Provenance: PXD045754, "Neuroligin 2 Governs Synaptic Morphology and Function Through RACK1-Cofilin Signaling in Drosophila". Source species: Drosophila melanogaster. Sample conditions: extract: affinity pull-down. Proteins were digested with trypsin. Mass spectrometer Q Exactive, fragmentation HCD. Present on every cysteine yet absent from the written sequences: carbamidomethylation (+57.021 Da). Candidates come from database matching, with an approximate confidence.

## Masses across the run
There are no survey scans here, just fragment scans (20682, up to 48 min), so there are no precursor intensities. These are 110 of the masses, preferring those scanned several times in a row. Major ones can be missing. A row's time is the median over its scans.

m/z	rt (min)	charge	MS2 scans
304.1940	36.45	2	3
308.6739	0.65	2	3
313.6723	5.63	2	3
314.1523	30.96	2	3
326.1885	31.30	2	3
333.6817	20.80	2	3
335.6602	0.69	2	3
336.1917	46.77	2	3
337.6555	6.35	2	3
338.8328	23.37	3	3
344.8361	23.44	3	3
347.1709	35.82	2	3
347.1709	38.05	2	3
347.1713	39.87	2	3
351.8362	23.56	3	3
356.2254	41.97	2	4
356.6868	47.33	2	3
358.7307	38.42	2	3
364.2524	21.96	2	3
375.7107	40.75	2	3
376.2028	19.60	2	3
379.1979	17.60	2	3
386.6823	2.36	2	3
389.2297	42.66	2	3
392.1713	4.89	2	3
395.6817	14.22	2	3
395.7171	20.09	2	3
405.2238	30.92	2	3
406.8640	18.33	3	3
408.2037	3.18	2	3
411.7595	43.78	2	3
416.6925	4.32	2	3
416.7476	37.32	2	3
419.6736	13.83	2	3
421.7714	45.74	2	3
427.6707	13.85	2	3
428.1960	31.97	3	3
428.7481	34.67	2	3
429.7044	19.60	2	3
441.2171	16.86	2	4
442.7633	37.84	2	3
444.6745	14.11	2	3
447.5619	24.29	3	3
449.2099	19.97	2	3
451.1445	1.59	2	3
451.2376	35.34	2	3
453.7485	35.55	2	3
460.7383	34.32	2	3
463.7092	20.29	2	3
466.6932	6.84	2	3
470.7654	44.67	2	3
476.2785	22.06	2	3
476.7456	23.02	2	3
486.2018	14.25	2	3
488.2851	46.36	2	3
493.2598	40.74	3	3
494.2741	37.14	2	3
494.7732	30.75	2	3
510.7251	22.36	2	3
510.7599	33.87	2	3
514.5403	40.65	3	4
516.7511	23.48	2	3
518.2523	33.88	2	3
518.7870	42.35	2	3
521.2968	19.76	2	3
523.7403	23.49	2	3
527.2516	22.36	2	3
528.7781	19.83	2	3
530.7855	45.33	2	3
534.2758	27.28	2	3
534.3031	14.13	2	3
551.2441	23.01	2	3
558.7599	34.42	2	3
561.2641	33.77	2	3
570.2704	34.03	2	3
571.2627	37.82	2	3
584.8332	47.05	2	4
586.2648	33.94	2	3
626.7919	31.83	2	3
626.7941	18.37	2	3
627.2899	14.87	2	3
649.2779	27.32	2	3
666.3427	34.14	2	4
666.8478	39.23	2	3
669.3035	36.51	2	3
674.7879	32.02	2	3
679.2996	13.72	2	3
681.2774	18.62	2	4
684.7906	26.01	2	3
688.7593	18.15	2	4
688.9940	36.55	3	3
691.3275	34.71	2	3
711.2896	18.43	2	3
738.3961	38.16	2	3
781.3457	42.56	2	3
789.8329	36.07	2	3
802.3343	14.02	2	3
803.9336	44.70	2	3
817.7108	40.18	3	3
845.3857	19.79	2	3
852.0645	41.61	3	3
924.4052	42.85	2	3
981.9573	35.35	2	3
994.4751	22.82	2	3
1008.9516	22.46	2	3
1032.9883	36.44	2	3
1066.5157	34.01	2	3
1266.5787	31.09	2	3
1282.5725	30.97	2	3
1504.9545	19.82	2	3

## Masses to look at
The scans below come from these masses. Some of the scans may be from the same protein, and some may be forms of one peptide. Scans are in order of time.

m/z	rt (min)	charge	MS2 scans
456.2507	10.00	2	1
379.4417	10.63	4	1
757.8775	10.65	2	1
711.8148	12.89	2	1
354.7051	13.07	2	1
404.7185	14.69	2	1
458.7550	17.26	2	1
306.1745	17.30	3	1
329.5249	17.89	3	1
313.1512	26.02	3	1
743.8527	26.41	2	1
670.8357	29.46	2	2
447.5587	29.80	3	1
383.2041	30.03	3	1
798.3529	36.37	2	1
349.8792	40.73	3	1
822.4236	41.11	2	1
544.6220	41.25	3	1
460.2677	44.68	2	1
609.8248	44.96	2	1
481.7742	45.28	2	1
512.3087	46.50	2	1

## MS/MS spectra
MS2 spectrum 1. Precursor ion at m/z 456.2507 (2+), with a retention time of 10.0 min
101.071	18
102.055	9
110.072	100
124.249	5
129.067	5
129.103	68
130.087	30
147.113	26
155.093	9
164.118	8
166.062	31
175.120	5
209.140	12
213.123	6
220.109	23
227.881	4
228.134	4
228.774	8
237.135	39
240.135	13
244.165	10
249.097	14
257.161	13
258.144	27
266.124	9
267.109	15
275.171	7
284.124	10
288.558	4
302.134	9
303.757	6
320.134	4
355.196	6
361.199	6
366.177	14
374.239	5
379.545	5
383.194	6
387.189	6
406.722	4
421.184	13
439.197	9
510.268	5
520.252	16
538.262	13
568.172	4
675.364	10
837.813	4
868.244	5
Identified fragments:
| m/z | ion |
|---|---|
| 147.11 | y1 |
| 275.17 | y2 |
| 374.24 | y3 |
| 675.36 | y6 |
| 406.72 | y7^2+ |
| 237.14 | b2 |
| 366.18 | b3 |
| 538.26 | b5 |
| 383.19 | b7^2+ |
| 129.10 | y1-18 |
| 130.09 | y1-17 |
| 257.16 | y2-18 |
| 258.14 | y2-17 |
| 520.25 | b5-18 |
| 209.14 | a2 |
| 510.27 | a5 |
| 228.13 | internal-VQ |
| 249.10 | internal-HE-18 |
| 267.11 | internal-HE |
| 284.12 | internal-EAT-18 |
| 302.13 | internal-EAT |
| 101.07 | imm Q |
| 102.06 | imm E |
| 110.07 | imm H |
ID: VHEATVQK
How sure: near certain, 99%
From: hydroxyacylglutathione hydrolase (CG4365-RC, H1UUD4)

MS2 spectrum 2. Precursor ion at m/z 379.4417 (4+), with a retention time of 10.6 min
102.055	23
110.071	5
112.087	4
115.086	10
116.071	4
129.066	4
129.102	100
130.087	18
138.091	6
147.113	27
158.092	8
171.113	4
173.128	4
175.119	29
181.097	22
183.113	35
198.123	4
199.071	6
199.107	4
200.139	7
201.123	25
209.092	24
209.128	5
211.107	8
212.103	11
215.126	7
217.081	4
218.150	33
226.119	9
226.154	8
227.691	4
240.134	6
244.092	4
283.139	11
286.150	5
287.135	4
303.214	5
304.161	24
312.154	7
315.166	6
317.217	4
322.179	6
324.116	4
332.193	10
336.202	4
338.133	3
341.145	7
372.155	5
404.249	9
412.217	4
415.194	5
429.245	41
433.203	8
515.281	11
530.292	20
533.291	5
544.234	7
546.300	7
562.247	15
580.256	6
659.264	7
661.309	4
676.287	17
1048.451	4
Identified fragments:
| m/z | ion |
|---|---|
| 175.12 | y1 |
| 304.16 | y2 |
| 433.20 | y3 |
| 562.25 | y4 |
| 676.29 | y5 |
| 1048.45 | y8 |
| 158.09 | y1-17 |
| 286.15 | y2-18 |
| 287.14 | y2-17 |
| 415.19 | y3-18 |
| 544.23 | y4-18 |
| 659.26 | y5-17 |
| 102.06 | imm E |
| 112.09 | imm R-17 |
ID: LKPQDEKNEEER
How sure: near certain, 99%
From: 26S proteasome regulatory subunit 4 (Rpt2, P48601)

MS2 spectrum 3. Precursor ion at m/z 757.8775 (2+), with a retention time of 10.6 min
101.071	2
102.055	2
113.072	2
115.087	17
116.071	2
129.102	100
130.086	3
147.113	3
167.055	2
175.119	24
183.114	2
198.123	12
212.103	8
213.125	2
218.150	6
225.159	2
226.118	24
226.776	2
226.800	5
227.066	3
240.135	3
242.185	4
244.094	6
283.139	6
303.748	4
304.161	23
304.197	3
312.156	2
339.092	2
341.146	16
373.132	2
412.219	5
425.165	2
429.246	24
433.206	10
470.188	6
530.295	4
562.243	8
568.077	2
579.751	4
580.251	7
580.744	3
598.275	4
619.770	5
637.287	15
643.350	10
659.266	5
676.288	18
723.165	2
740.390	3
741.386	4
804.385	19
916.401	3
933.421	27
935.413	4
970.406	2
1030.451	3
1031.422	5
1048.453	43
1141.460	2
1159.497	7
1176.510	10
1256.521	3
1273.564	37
The same neutral mass as scan 2, at another charge and at about the same time. Recurring here: scan 2's y1, y2, y3, y4, y5 and y8.
Identified fragments:
| m/z | ion |
|---|---|
| 175.12 | y1 |
| 304.16 | y2 |
| 433.21 | y3 |
| 562.24 | y4 |
| 676.29 | y5 |
| 804.39 | y6 |
| 933.42 | y7 |
| 1048.45 | y8 |
| 1176.51 | y9 |
| 1273.56 | y10 |
| 637.29 | y10^2+ |
| 242.19 | b2 |
| 659.27 | y5-17 |
| 916.40 | y7-17 |
| 1030.45 | y8-18 |
| 1031.42 | y8-17 |
| 579.75 | y9-18^2+ |
| 580.25 | y9-17^2+ |
| 225.16 | b2-17 |
| 198.12 | internal-PQ-28 |
| 226.12 | internal-PQ |
| 244.09 | internal-QD |
| 341.15 | internal-PQD |
| 373.13 | internal-QDE |
| 470.19 | internal-PQDE |
| 101.07 | imm Q |
| 102.06 | imm E |
ID: LKPQDEKNEEER
How sure: near certain, 98%
From: 26S proteasome regulatory subunit 4 (Rpt2, P48601)

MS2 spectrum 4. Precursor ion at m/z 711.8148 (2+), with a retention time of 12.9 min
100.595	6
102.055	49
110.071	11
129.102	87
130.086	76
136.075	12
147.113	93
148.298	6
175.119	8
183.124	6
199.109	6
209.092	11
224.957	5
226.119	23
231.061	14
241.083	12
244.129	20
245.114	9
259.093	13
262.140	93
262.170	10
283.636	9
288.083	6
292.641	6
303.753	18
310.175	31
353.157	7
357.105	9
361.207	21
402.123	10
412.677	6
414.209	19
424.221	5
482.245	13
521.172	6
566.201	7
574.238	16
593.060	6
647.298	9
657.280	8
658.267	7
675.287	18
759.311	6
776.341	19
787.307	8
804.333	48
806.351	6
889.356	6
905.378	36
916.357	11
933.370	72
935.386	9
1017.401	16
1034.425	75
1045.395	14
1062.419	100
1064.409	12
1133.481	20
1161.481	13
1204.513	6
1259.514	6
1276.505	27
Identified fragments:
| m/z | ion |
|---|---|
| 147.11 | y1 |
| 262.14 | y2 |
| 361.21 | y3 |
| 414.21 | b4 |
| 574.24 | b5 |
| 675.29 | b6 |
| 804.33 | b7 |
| 933.37 | b8 |
| 1062.42 | b9 |
| 1161.48 | b10 |
| 1276.51 | b11 |
| 129.10 | y1-18 |
| 130.09 | y1-17 |
| 244.13 | y2-18 |
| 245.11 | y2-17 |
| 657.28 | b6-18 |
| 658.27 | b6-17 |
| 787.31 | b7-17 |
| 1045.40 | b9-17 |
| 905.38 | a8 |
| 1034.43 | a9 |
| 1133.48 | a10 |
| 241.08 | internal-EE-18 |
| 259.09 | internal-EE |
| 102.06 | imm E |
ID: RAGECTEEEVDK
How sure: near certain, 99%
From: Small ribosomal subunit protein uS13 (RpS18, P41094)

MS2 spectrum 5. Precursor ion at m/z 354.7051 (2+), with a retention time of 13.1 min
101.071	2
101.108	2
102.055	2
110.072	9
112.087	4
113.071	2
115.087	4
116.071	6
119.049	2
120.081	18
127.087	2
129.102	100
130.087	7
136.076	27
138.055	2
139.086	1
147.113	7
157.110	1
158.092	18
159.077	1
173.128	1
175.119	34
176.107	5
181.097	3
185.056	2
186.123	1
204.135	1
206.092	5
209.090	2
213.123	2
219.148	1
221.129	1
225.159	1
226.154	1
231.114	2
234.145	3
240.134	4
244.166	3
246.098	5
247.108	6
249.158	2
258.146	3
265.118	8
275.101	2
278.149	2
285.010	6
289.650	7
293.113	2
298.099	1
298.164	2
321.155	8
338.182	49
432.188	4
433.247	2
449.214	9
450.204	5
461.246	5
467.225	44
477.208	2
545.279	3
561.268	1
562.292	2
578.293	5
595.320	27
Identified fragments: no assignments
ID: not identified

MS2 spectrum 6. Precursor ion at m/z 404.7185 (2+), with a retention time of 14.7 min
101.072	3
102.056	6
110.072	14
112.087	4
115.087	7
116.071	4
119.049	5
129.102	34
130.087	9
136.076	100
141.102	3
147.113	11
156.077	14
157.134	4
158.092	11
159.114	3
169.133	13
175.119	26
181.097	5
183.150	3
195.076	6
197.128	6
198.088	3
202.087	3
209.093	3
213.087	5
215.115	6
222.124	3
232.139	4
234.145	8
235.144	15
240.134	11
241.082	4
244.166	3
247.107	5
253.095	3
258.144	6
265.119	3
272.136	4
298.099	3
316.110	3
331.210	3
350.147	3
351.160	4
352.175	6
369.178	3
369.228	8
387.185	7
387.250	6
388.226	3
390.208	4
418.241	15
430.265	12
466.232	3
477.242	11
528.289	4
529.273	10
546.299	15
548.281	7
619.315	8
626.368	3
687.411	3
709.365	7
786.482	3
Identified fragments:
| m/z | ion |
|---|---|
| 175.12 | y1 |
| 232.14 | y2 |
| 331.21 | y3 |
| 418.24 | y4 |
| 546.30 | y5 |
| 709.37 | y6 |
| 158.09 | y1-17 |
| 215.12 | y2-17 |
| 528.29 | y5-18 |
| 529.27 | y5-17 |
| 235.14 | a2 |
| 101.07 | imm Q |
| 112.09 | imm R-17 |
| 136.08 | imm Y |
ID: VYQSVGR
How sure: near certain, 99%
From: GEO07746p1 (Pfdn1, Q9VMH8)

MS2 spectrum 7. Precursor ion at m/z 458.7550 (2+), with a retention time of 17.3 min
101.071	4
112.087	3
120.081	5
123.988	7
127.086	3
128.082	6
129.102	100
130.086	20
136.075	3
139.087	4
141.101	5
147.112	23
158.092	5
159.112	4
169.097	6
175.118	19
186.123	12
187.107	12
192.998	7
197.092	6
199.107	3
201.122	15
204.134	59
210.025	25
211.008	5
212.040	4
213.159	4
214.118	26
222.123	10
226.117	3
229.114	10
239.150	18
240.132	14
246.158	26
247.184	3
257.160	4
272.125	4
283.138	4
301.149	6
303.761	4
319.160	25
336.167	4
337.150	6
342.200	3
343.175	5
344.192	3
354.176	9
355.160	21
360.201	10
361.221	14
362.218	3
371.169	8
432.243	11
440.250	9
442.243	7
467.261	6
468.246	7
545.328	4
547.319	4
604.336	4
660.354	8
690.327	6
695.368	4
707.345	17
Identified fragments:
| m/z | ion |
|---|---|
| 147.11 | y1 |
| 204.13 | y2 |
| 319.16 | y3 |
| 432.24 | y4 |
| 545.33 | y5 |
| 660.35 | y6 |
| 257.16 | b2 |
| 129.10 | y1-18 |
| 130.09 | y1-17 |
| 186.12 | y2-18 |
| 187.11 | y2-17 |
| 301.15 | y3-18 |
| 239.15 | b2-18 |
| 240.13 | b2-17 |
| 354.18 | b3-18 |
| 355.16 | b3-17 |
| 467.26 | b4-18 |
| 468.25 | b4-17 |
| 695.37 | b6-18 |
| 101.07 | a1 |
| 344.19 | a3 |
| 342.20 | internal-DII |
ID: QKDIIDGK
How sure: very likely, 90%
From: Small ribosomal subunit protein uS13 (RpS18, P41094)

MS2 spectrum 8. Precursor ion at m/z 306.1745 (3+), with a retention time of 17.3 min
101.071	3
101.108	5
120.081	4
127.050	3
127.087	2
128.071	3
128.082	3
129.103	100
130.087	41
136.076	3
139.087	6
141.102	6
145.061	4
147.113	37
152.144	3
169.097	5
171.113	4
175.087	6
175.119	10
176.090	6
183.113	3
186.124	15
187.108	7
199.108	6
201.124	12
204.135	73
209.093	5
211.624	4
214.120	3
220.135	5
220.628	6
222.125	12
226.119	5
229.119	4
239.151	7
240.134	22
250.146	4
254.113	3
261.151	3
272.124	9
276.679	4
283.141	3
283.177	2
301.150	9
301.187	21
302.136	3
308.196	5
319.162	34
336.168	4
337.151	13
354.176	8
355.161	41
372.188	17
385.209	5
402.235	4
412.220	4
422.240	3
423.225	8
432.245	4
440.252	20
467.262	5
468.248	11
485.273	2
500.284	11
Same neutral mass as scan 7, in a different charge state and at about the same time. Shared peaks include that scan's y1, y2, y3 and y4.
Identified fragments:
| m/z | ion |
|---|---|
| 147.11 | y1 |
| 204.14 | y2 |
| 319.16 | y3 |
| 432.25 | y4 |
| 372.19 | b3 |
| 485.27 | b4 |
| 129.10 | y1-18 |
| 130.09 | y1-17 |
| 186.12 | y2-18 |
| 187.11 | y2-17 |
| 301.15 | y3-18 |
| 302.14 | y3-17 |
| 239.15 | b2-18 |
| 240.13 | b2-17 |
| 354.18 | b3-18 |
| 355.16 | b3-17 |
| 467.26 | b4-18 |
| 468.25 | b4-17 |
| 101.07 | a1 |
| 201.12 | internal-DI-28 |
| 229.12 | internal-DI |
| 101.11 | imm K |
ID: QKDIIDGK
How sure: near certain, 99%
From: Small ribosomal subunit protein uS13 (RpS18, P41094)

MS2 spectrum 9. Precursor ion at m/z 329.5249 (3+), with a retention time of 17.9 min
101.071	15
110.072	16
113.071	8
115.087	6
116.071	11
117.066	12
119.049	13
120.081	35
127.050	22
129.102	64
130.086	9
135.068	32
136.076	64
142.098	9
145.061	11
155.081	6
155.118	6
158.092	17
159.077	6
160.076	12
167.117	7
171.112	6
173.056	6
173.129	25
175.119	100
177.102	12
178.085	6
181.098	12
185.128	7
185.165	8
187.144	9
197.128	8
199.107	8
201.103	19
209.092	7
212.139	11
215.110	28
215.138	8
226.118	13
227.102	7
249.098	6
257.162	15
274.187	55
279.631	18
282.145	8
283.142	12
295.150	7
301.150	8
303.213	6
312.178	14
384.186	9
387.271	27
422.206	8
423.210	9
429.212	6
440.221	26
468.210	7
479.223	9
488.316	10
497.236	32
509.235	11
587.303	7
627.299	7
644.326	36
Identified fragments:
| m/z | ion |
|---|---|
| 175.12 | y1 |
| 274.19 | y2 |
| 387.27 | y3 |
| 488.32 | y4 |
| 173.06 | b2 |
| 301.15 | b3 |
| 158.09 | y1-17 |
| 257.16 | y2-17 |
| 283.14 | b3-18 |
| 145.06 | a2 |
ID: GDKPTTIVR
How sure: near certain, 99%
From: Fatty acid-binding protein, muscle (fabp, Q8INK3)

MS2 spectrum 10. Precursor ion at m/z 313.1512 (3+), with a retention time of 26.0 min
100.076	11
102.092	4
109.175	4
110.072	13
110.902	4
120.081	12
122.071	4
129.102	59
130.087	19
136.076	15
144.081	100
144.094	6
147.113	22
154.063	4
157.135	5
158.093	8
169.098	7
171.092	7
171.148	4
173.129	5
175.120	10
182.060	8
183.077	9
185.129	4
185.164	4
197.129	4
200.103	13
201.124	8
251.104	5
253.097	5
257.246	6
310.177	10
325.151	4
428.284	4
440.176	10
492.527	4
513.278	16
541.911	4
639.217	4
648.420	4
Identified fragments: no assignments
ID: not identified

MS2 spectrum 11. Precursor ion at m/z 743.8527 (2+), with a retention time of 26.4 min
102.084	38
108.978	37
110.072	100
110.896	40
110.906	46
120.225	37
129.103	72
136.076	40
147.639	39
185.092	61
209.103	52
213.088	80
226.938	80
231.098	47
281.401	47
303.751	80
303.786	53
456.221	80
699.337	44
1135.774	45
Identified fragments:
| m/z | ion |
|---|---|
| 456.22 | y4 |
| 699.34 | y6 |
| 231.10 | b2 |
| 129.10 | y1-18 |
| 213.09 | b2-18 |
| 110.07 | imm H |
ID: ETITDLDKDHDGK
How sure: likely, 70%
From: Reticulocalbin-3 (scf, Q9W0H8), if the peptide is right

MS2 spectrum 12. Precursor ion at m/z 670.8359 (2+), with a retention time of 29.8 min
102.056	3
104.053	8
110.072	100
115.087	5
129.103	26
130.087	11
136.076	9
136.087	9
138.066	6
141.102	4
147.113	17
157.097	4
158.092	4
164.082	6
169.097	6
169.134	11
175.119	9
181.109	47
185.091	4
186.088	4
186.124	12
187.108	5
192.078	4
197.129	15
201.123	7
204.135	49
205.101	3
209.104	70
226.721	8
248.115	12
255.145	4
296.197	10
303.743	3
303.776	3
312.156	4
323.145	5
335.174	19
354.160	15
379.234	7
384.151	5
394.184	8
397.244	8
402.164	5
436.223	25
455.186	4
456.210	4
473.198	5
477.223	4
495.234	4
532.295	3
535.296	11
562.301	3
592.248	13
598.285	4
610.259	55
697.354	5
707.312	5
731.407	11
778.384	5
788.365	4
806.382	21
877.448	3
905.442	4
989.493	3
Identified fragments:
| m/z | ion |
|---|---|
| 147.11 | y1 |
| 204.14 | y2 |
| 335.17 | y3 |
| 436.22 | y4 |
| 535.30 | y5 |
| 731.41 | y7 |
| 209.10 | b2 |
| 323.15 | b4 |
| 394.18 | b5 |
| 495.23 | b6 |
| 610.26 | b7 |
| 707.31 | b8 |
| 354.16 | b8^2+ |
| 806.38 | b9 |
| 905.44 | b10 |
| 129.10 | y1-18 |
| 130.09 | y1-17 |
| 186.12 | y2-18 |
| 187.11 | y2-17 |
| 248.12 | b3-18 |
| 477.22 | b6-18 |
| 592.25 | b7-18 |
| 788.37 | b9-18 |
| 181.11 | a2 |
| 778.38 | a9 |
| 169.13 | internal-PV-28 |
| 186.09 | internal-AGG |
| 197.13 | internal-PV |
| 201.12 | internal-VT |
| 296.20 | internal-PVV |
| 312.16 | internal-DPV |
| 397.24 | internal-PVVT |
| 104.05 | imm M |
| 110.07 | imm H |
ID: HAGGATDPVVTMGK
How sure: near certain, 99%
From: hydroxyacylglutathione hydrolase (CG4365-RC, H1UUD4)

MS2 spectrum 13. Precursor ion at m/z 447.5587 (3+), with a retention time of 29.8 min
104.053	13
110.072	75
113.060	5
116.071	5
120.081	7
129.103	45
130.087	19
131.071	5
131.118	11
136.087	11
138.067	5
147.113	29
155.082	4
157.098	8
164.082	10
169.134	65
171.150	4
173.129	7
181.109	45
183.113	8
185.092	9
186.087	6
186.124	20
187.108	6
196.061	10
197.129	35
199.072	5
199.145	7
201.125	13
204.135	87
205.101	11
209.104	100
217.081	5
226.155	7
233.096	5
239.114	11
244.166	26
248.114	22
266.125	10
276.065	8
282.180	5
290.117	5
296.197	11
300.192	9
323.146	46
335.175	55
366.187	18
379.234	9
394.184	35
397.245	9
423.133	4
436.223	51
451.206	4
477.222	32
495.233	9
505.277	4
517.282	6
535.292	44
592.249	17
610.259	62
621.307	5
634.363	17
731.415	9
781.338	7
The same neutral mass as scan 12, in a different charge state and at about the same time. Shared peaks include scan 12's b6, b7, y1, y2, y3, y4, y5 and y7.
Identified fragments:
| m/z | ion |
|---|---|
| 147.11 | y1 |
| 204.14 | y2 |
| 335.18 | y3 |
| 436.22 | y4 |
| 535.29 | y5 |
| 634.36 | y6 |
| 731.42 | y7 |
| 209.10 | b2 |
| 266.13 | b3 |
| 323.15 | b4 |
| 394.18 | b5 |
| 495.23 | b6 |
| 610.26 | b7 |
| 129.10 | y1-18 |
| 130.09 | y1-17 |
| 186.12 | y2-18 |
| 187.11 | y2-17 |
| 517.28 | y5-18 |
| 477.22 | b6-18 |
| 239.11 | b6-18^2+ |
| 592.25 | b7-18 |
| 181.11 | a2 |
| 366.19 | a5 |
| 169.13 | internal-PV-28 |
| 171.15 | internal-VV-28 |
| 173.13 | internal-VT-28 |
| 183.11 | internal-VT-18 |
| 186.09 | internal-AGG |
| 197.13 | internal-PV |
| 199.07 | internal-TD-18 |
| 199.15 | internal-VV |
| 201.13 | internal-VT |
| 205.10 | internal-TM-28 |
| 217.08 | internal-TD |
| 233.10 | internal-TM |
| 282.18 | internal-VVT-18 |
| 290.12 | internal-TMG |
| 296.20 | internal-PVV |
| 300.19 | internal-VVT |
| 397.25 | internal-PVVT |
| 104.05 | imm M |
| 110.07 | imm H |
ID: HAGGATDPVVTMGK
How sure: near certain, 99%
From: hydroxyacylglutathione hydrolase (CG4365-RC, H1UUD4)

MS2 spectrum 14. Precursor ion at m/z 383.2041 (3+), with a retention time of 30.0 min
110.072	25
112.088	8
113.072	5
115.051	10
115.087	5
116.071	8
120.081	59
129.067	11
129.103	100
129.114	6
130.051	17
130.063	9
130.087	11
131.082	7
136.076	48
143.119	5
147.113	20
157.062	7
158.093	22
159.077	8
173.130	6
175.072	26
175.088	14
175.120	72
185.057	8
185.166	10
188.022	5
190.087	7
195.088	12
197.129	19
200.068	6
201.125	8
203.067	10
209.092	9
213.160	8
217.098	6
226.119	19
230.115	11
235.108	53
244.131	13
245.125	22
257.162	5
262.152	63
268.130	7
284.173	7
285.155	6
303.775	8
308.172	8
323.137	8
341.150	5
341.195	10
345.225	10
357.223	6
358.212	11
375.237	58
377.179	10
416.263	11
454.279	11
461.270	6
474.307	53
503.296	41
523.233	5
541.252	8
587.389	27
Identified fragments:
| m/z | ion |
|---|---|
| 175.12 | y1 |
| 262.15 | y2 |
| 375.24 | y3 |
| 474.31 | y4 |
| 587.39 | y5 |
| 203.07 | b2 |
| 158.09 | y1-17 |
| 245.13 | y2-17 |
| 357.22 | y3-18 |
| 358.21 | y3-17 |
| 185.06 | b2-18 |
| 175.07 | a2 |
| 112.09 | imm R-17 |
| 129.11 | imm R |
ID: DSDDKIVLSR
How sure: near certain, 99%
From: Transmembrane emp24 domain-containing protein eca (eca, Q9I7K5)

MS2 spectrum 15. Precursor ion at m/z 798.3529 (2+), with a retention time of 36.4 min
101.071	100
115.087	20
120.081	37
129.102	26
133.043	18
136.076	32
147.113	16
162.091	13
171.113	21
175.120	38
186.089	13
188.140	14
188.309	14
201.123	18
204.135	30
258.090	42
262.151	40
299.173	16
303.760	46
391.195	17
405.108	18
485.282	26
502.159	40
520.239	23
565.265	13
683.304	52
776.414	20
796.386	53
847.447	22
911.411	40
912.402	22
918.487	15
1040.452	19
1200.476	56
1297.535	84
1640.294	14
Identified fragments:
| m/z | ion |
|---|---|
| 175.12 | y1 |
| 262.15 | y2 |
| 391.20 | y3 |
| 520.24 | y4 |
| 683.30 | y5 |
| 796.39 | y6 |
| 911.41 | y7 |
| 1040.45 | y8 |
| 1200.48 | y9 |
| 1297.54 | y10 |
| 171.11 | b2 |
| 299.17 | b3 |
| 186.09 | internal-GQ |
| 258.09 | internal-PC |
| 405.11 | internal-CED |
| 502.16 | internal-PCED |
| 101.07 | imm Q |
| 133.04 | imm C(cam) |
| 136.08 | imm Y |
ID: IGQPCEDIYEESR
How sure: near certain, 99%
From: Adipocyte plasma membrane-associated protein Hemomucin (Hmu, Q9VB46)

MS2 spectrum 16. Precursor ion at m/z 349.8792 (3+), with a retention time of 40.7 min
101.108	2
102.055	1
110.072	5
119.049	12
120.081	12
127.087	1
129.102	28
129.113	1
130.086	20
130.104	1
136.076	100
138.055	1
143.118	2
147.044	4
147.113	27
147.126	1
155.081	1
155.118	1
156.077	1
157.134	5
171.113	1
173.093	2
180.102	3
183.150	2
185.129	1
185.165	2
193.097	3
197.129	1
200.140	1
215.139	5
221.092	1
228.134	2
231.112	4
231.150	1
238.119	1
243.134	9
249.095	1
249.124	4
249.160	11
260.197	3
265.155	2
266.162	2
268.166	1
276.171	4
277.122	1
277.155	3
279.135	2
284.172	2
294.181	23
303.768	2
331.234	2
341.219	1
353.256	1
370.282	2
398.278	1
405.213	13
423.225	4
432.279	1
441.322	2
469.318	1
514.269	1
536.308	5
Identified fragments:
| m/z | ion |
|---|---|
| 147.11 | y1 |
| 260.20 | y2 |
| 331.23 | y3 |
| 432.28 | y4 |
| 398.28 | b4 |
| 469.32 | b5 |
| 129.10 | y1-18 |
| 130.09 | y1-17 |
| 268.17 | b3-17 |
| 101.11 | a1 |
| 370.28 | a4 |
| 441.32 | a5 |
| 130.10 | y1-18 iso1 |
ID: KVGIAM[Oxidation]TAIK
How sure: near certain, 99%
From: Small ribosomal subunit protein uS13 (RpS18, P41094)

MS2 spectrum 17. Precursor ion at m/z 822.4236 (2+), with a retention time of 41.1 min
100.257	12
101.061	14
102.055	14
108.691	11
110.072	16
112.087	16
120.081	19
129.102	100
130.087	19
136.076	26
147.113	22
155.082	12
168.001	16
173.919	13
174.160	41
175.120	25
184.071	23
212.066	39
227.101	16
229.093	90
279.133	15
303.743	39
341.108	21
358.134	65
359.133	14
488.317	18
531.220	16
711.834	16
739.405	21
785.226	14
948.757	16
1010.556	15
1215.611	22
Identified fragments:
| m/z | ion |
|---|---|
| 147.11 | y1 |
| 488.32 | y4 |
| 739.41 | y7 |
| 1010.56 | y10 |
| 229.09 | b2 |
| 358.13 | b3 |
| 129.10 | y1-18 |
| 130.09 | y1-17 |
| 212.07 | b2-17 |
| 341.11 | b3-17 |
| 102.06 | imm E |
| 110.07 | imm H |
| 136.08 | imm Y |
ID: NNEIYTGIHGGEVIK
How sure: very likely, 90%
From: Adipocyte plasma membrane-associated protein Hemomucin (Hmu, Q9VB46)

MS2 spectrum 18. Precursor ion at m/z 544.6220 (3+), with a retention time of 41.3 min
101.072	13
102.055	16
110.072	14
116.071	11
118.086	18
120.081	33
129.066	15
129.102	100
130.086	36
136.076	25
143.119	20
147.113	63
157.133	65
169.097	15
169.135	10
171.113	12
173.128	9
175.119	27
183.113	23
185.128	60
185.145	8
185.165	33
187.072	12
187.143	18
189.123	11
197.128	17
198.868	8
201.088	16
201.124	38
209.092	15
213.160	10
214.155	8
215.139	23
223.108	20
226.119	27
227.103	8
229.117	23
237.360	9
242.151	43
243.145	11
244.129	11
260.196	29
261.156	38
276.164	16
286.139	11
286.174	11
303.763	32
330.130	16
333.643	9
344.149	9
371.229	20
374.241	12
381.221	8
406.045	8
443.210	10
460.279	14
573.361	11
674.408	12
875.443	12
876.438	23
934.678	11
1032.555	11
Identified fragments:
| m/z | ion |
|---|---|
| 147.11 | y1 |
| 260.20 | y2 |
| 460.28 | y4 |
| 573.36 | y5 |
| 674.41 | y6 |
| 1032.56 | y10 |
| 229.12 | b2 |
| 129.10 | y1-18 |
| 130.09 | y1-17 |
| 371.23 | y3-18 |
| 201.12 | a2 |
| 226.12 | internal-GSV-18 |
| 244.13 | internal-GSV |
| 286.17 | internal-TLA |
| 102.06 | imm E |
ID: IDENKDGSVTLAELK
How sure: near certain, 98%
From: Reticulocalbin-3 (scf, Q9W0H8)

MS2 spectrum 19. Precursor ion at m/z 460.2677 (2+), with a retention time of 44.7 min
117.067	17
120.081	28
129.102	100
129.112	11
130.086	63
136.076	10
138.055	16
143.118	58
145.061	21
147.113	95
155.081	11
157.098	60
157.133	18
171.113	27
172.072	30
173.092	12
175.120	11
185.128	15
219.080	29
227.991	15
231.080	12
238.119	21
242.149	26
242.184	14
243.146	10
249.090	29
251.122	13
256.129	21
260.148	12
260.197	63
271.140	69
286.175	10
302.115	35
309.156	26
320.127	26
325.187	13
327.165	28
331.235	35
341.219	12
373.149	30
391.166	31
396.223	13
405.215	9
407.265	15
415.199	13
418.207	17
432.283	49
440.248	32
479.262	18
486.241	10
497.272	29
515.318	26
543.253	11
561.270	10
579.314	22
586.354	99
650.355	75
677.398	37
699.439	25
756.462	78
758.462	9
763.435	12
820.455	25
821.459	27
Against scan 16, this peptide measures about 128.09 Da lighter. Recurring here: that scan's y1, y2, y3 and y4. Moved by the same mass: that scan's b5 to 341.22 (b4 here).
Identified fragments:
| m/z | ion |
|---|---|
| 147.11 | y1 |
| 260.20 | y2 |
| 331.24 | y3 |
| 432.28 | y4 |
| 579.31 | y5 |
| 650.36 | y6 |
| 763.44 | y7 |
| 820.46 | y8 |
| 157.10 | b2 |
| 341.22 | b4 |
| 130.09 | y1-17 |
| 515.32 | y5-64 |
| 586.35 | y6-64 |
| 699.44 | y7-64 |
| 756.46 | y8-64 |
| 129.10 | a2 |
| 242.18 | a3 |
| 242.15 | internal-GIA |
| 286.18 | internal-TAI |
| 302.12 | internal-AM[Oxidation]T-18 |
| 320.13 | internal-AM[Oxidation]T |
| 391.17 | internal-AM[Oxidation]TA |
| 821.46 | y8 iso1 |
ID: VGIAM[Oxidation]TAIK
How sure: near certain, 99%
From: Small ribosomal subunit protein uS13 (RpS18, P41094)

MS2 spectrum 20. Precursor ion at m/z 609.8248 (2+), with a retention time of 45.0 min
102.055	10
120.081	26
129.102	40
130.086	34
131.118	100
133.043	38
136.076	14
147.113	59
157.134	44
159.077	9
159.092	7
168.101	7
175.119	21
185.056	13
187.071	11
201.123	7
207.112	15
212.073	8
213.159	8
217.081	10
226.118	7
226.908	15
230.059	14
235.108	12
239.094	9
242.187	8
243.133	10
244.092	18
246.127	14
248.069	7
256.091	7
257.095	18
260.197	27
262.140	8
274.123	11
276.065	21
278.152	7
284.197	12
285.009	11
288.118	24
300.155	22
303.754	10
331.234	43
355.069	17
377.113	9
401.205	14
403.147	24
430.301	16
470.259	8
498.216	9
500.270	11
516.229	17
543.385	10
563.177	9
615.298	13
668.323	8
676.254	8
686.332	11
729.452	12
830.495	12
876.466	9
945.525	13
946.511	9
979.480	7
Identified fragments:
| m/z | ion |
|---|---|
| 147.11 | y1 |
| 260.20 | y2 |
| 331.23 | y3 |
| 430.30 | y4 |
| 543.39 | y5 |
| 729.45 | y7 |
| 830.50 | y8 |
| 945.53 | y9 |
| 274.12 | b2 |
| 676.25 | b6 |
| 129.10 | y1-18 |
| 130.09 | y1-17 |
| 242.19 | y2-18 |
| 246.13 | a2 |
| 284.20 | internal-LVA |
| 288.12 | internal-TGE |
| 300.16 | internal-GEL |
| 377.11 | internal-CDT |
| 401.21 | internal-TGEL |
| 403.15 | internal-DTGE |
| 102.06 | imm E |
| 133.04 | imm C(cam) |
ID: LCDTGELVAIK
How sure: near certain, 99%
From: Protein kinase shaggy (sgg, P18431)

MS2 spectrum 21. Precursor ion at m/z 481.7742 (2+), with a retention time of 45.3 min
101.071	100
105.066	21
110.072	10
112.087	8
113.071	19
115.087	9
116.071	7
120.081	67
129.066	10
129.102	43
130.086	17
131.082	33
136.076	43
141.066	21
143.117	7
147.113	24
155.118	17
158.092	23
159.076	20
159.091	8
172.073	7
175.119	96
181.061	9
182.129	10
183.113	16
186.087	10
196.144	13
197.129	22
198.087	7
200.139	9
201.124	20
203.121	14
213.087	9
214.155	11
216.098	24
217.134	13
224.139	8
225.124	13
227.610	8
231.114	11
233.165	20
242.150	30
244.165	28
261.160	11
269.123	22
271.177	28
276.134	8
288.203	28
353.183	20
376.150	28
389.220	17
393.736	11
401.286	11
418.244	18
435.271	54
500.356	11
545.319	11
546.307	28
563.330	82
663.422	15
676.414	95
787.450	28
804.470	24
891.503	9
Identified fragments:
| m/z | ion |
|---|---|
| 175.12 | y1 |
| 288.20 | y2 |
| 435.27 | y3 |
| 563.33 | y4 |
| 676.41 | y5 |
| 804.47 | y6 |
| 891.50 | y7 |
| 159.08 | b2 |
| 158.09 | y1-17 |
| 271.18 | y2-17 |
| 418.24 | y3-17 |
| 545.32 | y4-18 |
| 546.31 | y4-17 |
| 787.45 | y6-17 |
| 141.07 | b2-18 |
| 269.12 | b3-18 |
| 131.08 | a2 |
| 198.09 | internal-SQ-18 |
| 214.16 | internal-QL-28 |
| 216.10 | internal-SQ |
| 233.17 | internal-FI-28 |
| 242.15 | internal-QL |
| 261.16 | internal-FI |
| 276.13 | internal-QF |
| 389.22 | internal-LQF |
| 101.07 | imm Q |
| 112.09 | imm R-17 |
| 120.08 | imm F |
ID: ASQLQFIR
How sure: near certain, 99%
From: RE70135p1 (CG8607-RA, G2J633)

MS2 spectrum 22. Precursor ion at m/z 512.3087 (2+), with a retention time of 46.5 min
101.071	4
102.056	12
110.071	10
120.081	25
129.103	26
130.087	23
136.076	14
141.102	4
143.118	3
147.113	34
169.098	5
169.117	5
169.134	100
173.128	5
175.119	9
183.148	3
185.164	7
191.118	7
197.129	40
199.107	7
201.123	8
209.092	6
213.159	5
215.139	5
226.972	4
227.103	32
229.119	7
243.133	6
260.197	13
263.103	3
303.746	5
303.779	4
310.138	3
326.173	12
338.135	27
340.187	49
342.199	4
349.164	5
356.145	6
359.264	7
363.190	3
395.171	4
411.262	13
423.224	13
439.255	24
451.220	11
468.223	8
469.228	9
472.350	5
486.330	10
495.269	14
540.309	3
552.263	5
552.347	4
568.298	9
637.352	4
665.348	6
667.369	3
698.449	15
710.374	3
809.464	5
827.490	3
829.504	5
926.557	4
Identified fragments:
| m/z | ion |
|---|---|
| 147.11 | y1 |
| 260.20 | y2 |
| 359.26 | y3 |
| 472.35 | y4 |
| 698.45 | y6 |
| 827.49 | y7 |
| 926.56 | y8 |
| 197.13 | b2 |
| 326.17 | b3 |
| 423.22 | b4 |
| 552.26 | b5 |
| 665.35 | b6 |
| 129.10 | y1-18 |
| 130.09 | y1-17 |
| 169.13 | a2 |
| 637.35 | a6 |
| 338.14 | internal-EPE-18 |
| 340.19 | internal-PEL |
| 356.15 | internal-EPE |
| 439.26 | internal-PELV |
| 469.23 | internal-EPEL |
| 102.06 | imm E |
ID: PVEPELVIK
How sure: near certain, 99%
From: hydroxyacylglutathione hydrolase (CG4365-RC, H1UUD4)

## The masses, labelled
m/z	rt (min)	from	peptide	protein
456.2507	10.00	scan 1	VHEATVQK	hydroxyacylglutathione hydrolase (H1UUD4)
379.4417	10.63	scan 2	LKPQDEKNEEER	Rpt2
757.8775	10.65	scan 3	LKPQDEKNEEER	Rpt2
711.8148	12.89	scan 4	RAGECTEEEVDK	RpS18
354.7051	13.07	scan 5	unknown	-
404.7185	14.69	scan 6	VYQSVGR	Pfdn1
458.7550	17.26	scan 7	QKDIIDGK	RpS18
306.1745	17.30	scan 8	QKDIIDGK	RpS18
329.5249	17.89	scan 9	GDKPTTIVR	fabp
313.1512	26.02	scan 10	unknown	-
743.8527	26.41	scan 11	ETITDLDKDHDGK (uncertain)	scf, if the peptide is right
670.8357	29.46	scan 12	HAGGATDPVVTMGK	hydroxyacylglutathione hydrolase (H1UUD4)
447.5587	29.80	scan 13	HAGGATDPVVTMGK	hydroxyacylglutathione hydrolase (H1UUD4)
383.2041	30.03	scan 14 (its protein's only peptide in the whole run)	DSDDKIVLSR	eca (rests on one peptide)
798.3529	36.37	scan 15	IGQPCEDIYEESR	Hmu
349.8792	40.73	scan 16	KVGIAM[Oxidation]TAIK	RpS18
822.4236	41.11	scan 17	NNEIYTGIHGGEVIK	Hmu
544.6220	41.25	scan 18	IDENKDGSVTLAELK	scf
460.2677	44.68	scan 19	VGIAM[Oxidation]TAIK	RpS18
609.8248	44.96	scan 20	LCDTGELVAIK	sgg
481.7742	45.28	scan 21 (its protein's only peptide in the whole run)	ASQLQFIR	RE70135p1 (G2J633) (rests on one peptide)
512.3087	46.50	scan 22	PVEPELVIK	hydroxyacylglutathione hydrolase (H1UUD4)

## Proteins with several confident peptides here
- Scans 1, 12, 13 and 22: 3 peptides of hydroxyacylglutathione hydrolase (CG4365-RC, H1UUD4). These scans cover residues 131-139 and 329-350 of its 360 residues.
- Scans 4, 7, 8, 16 and 19: 4 peptides of Small ribosomal subunit protein uS13 (RpS18, P41094). These scans cover residues 25-34, 55-66 and 87-94 of its 152 residues.
- Scans 15 and 17: 2 peptides of Adipocyte plasma membrane-associated protein Hemomucin (Hmu, Q9VB46). These scans cover residues 77-91 and 103-115 of its 579 residues.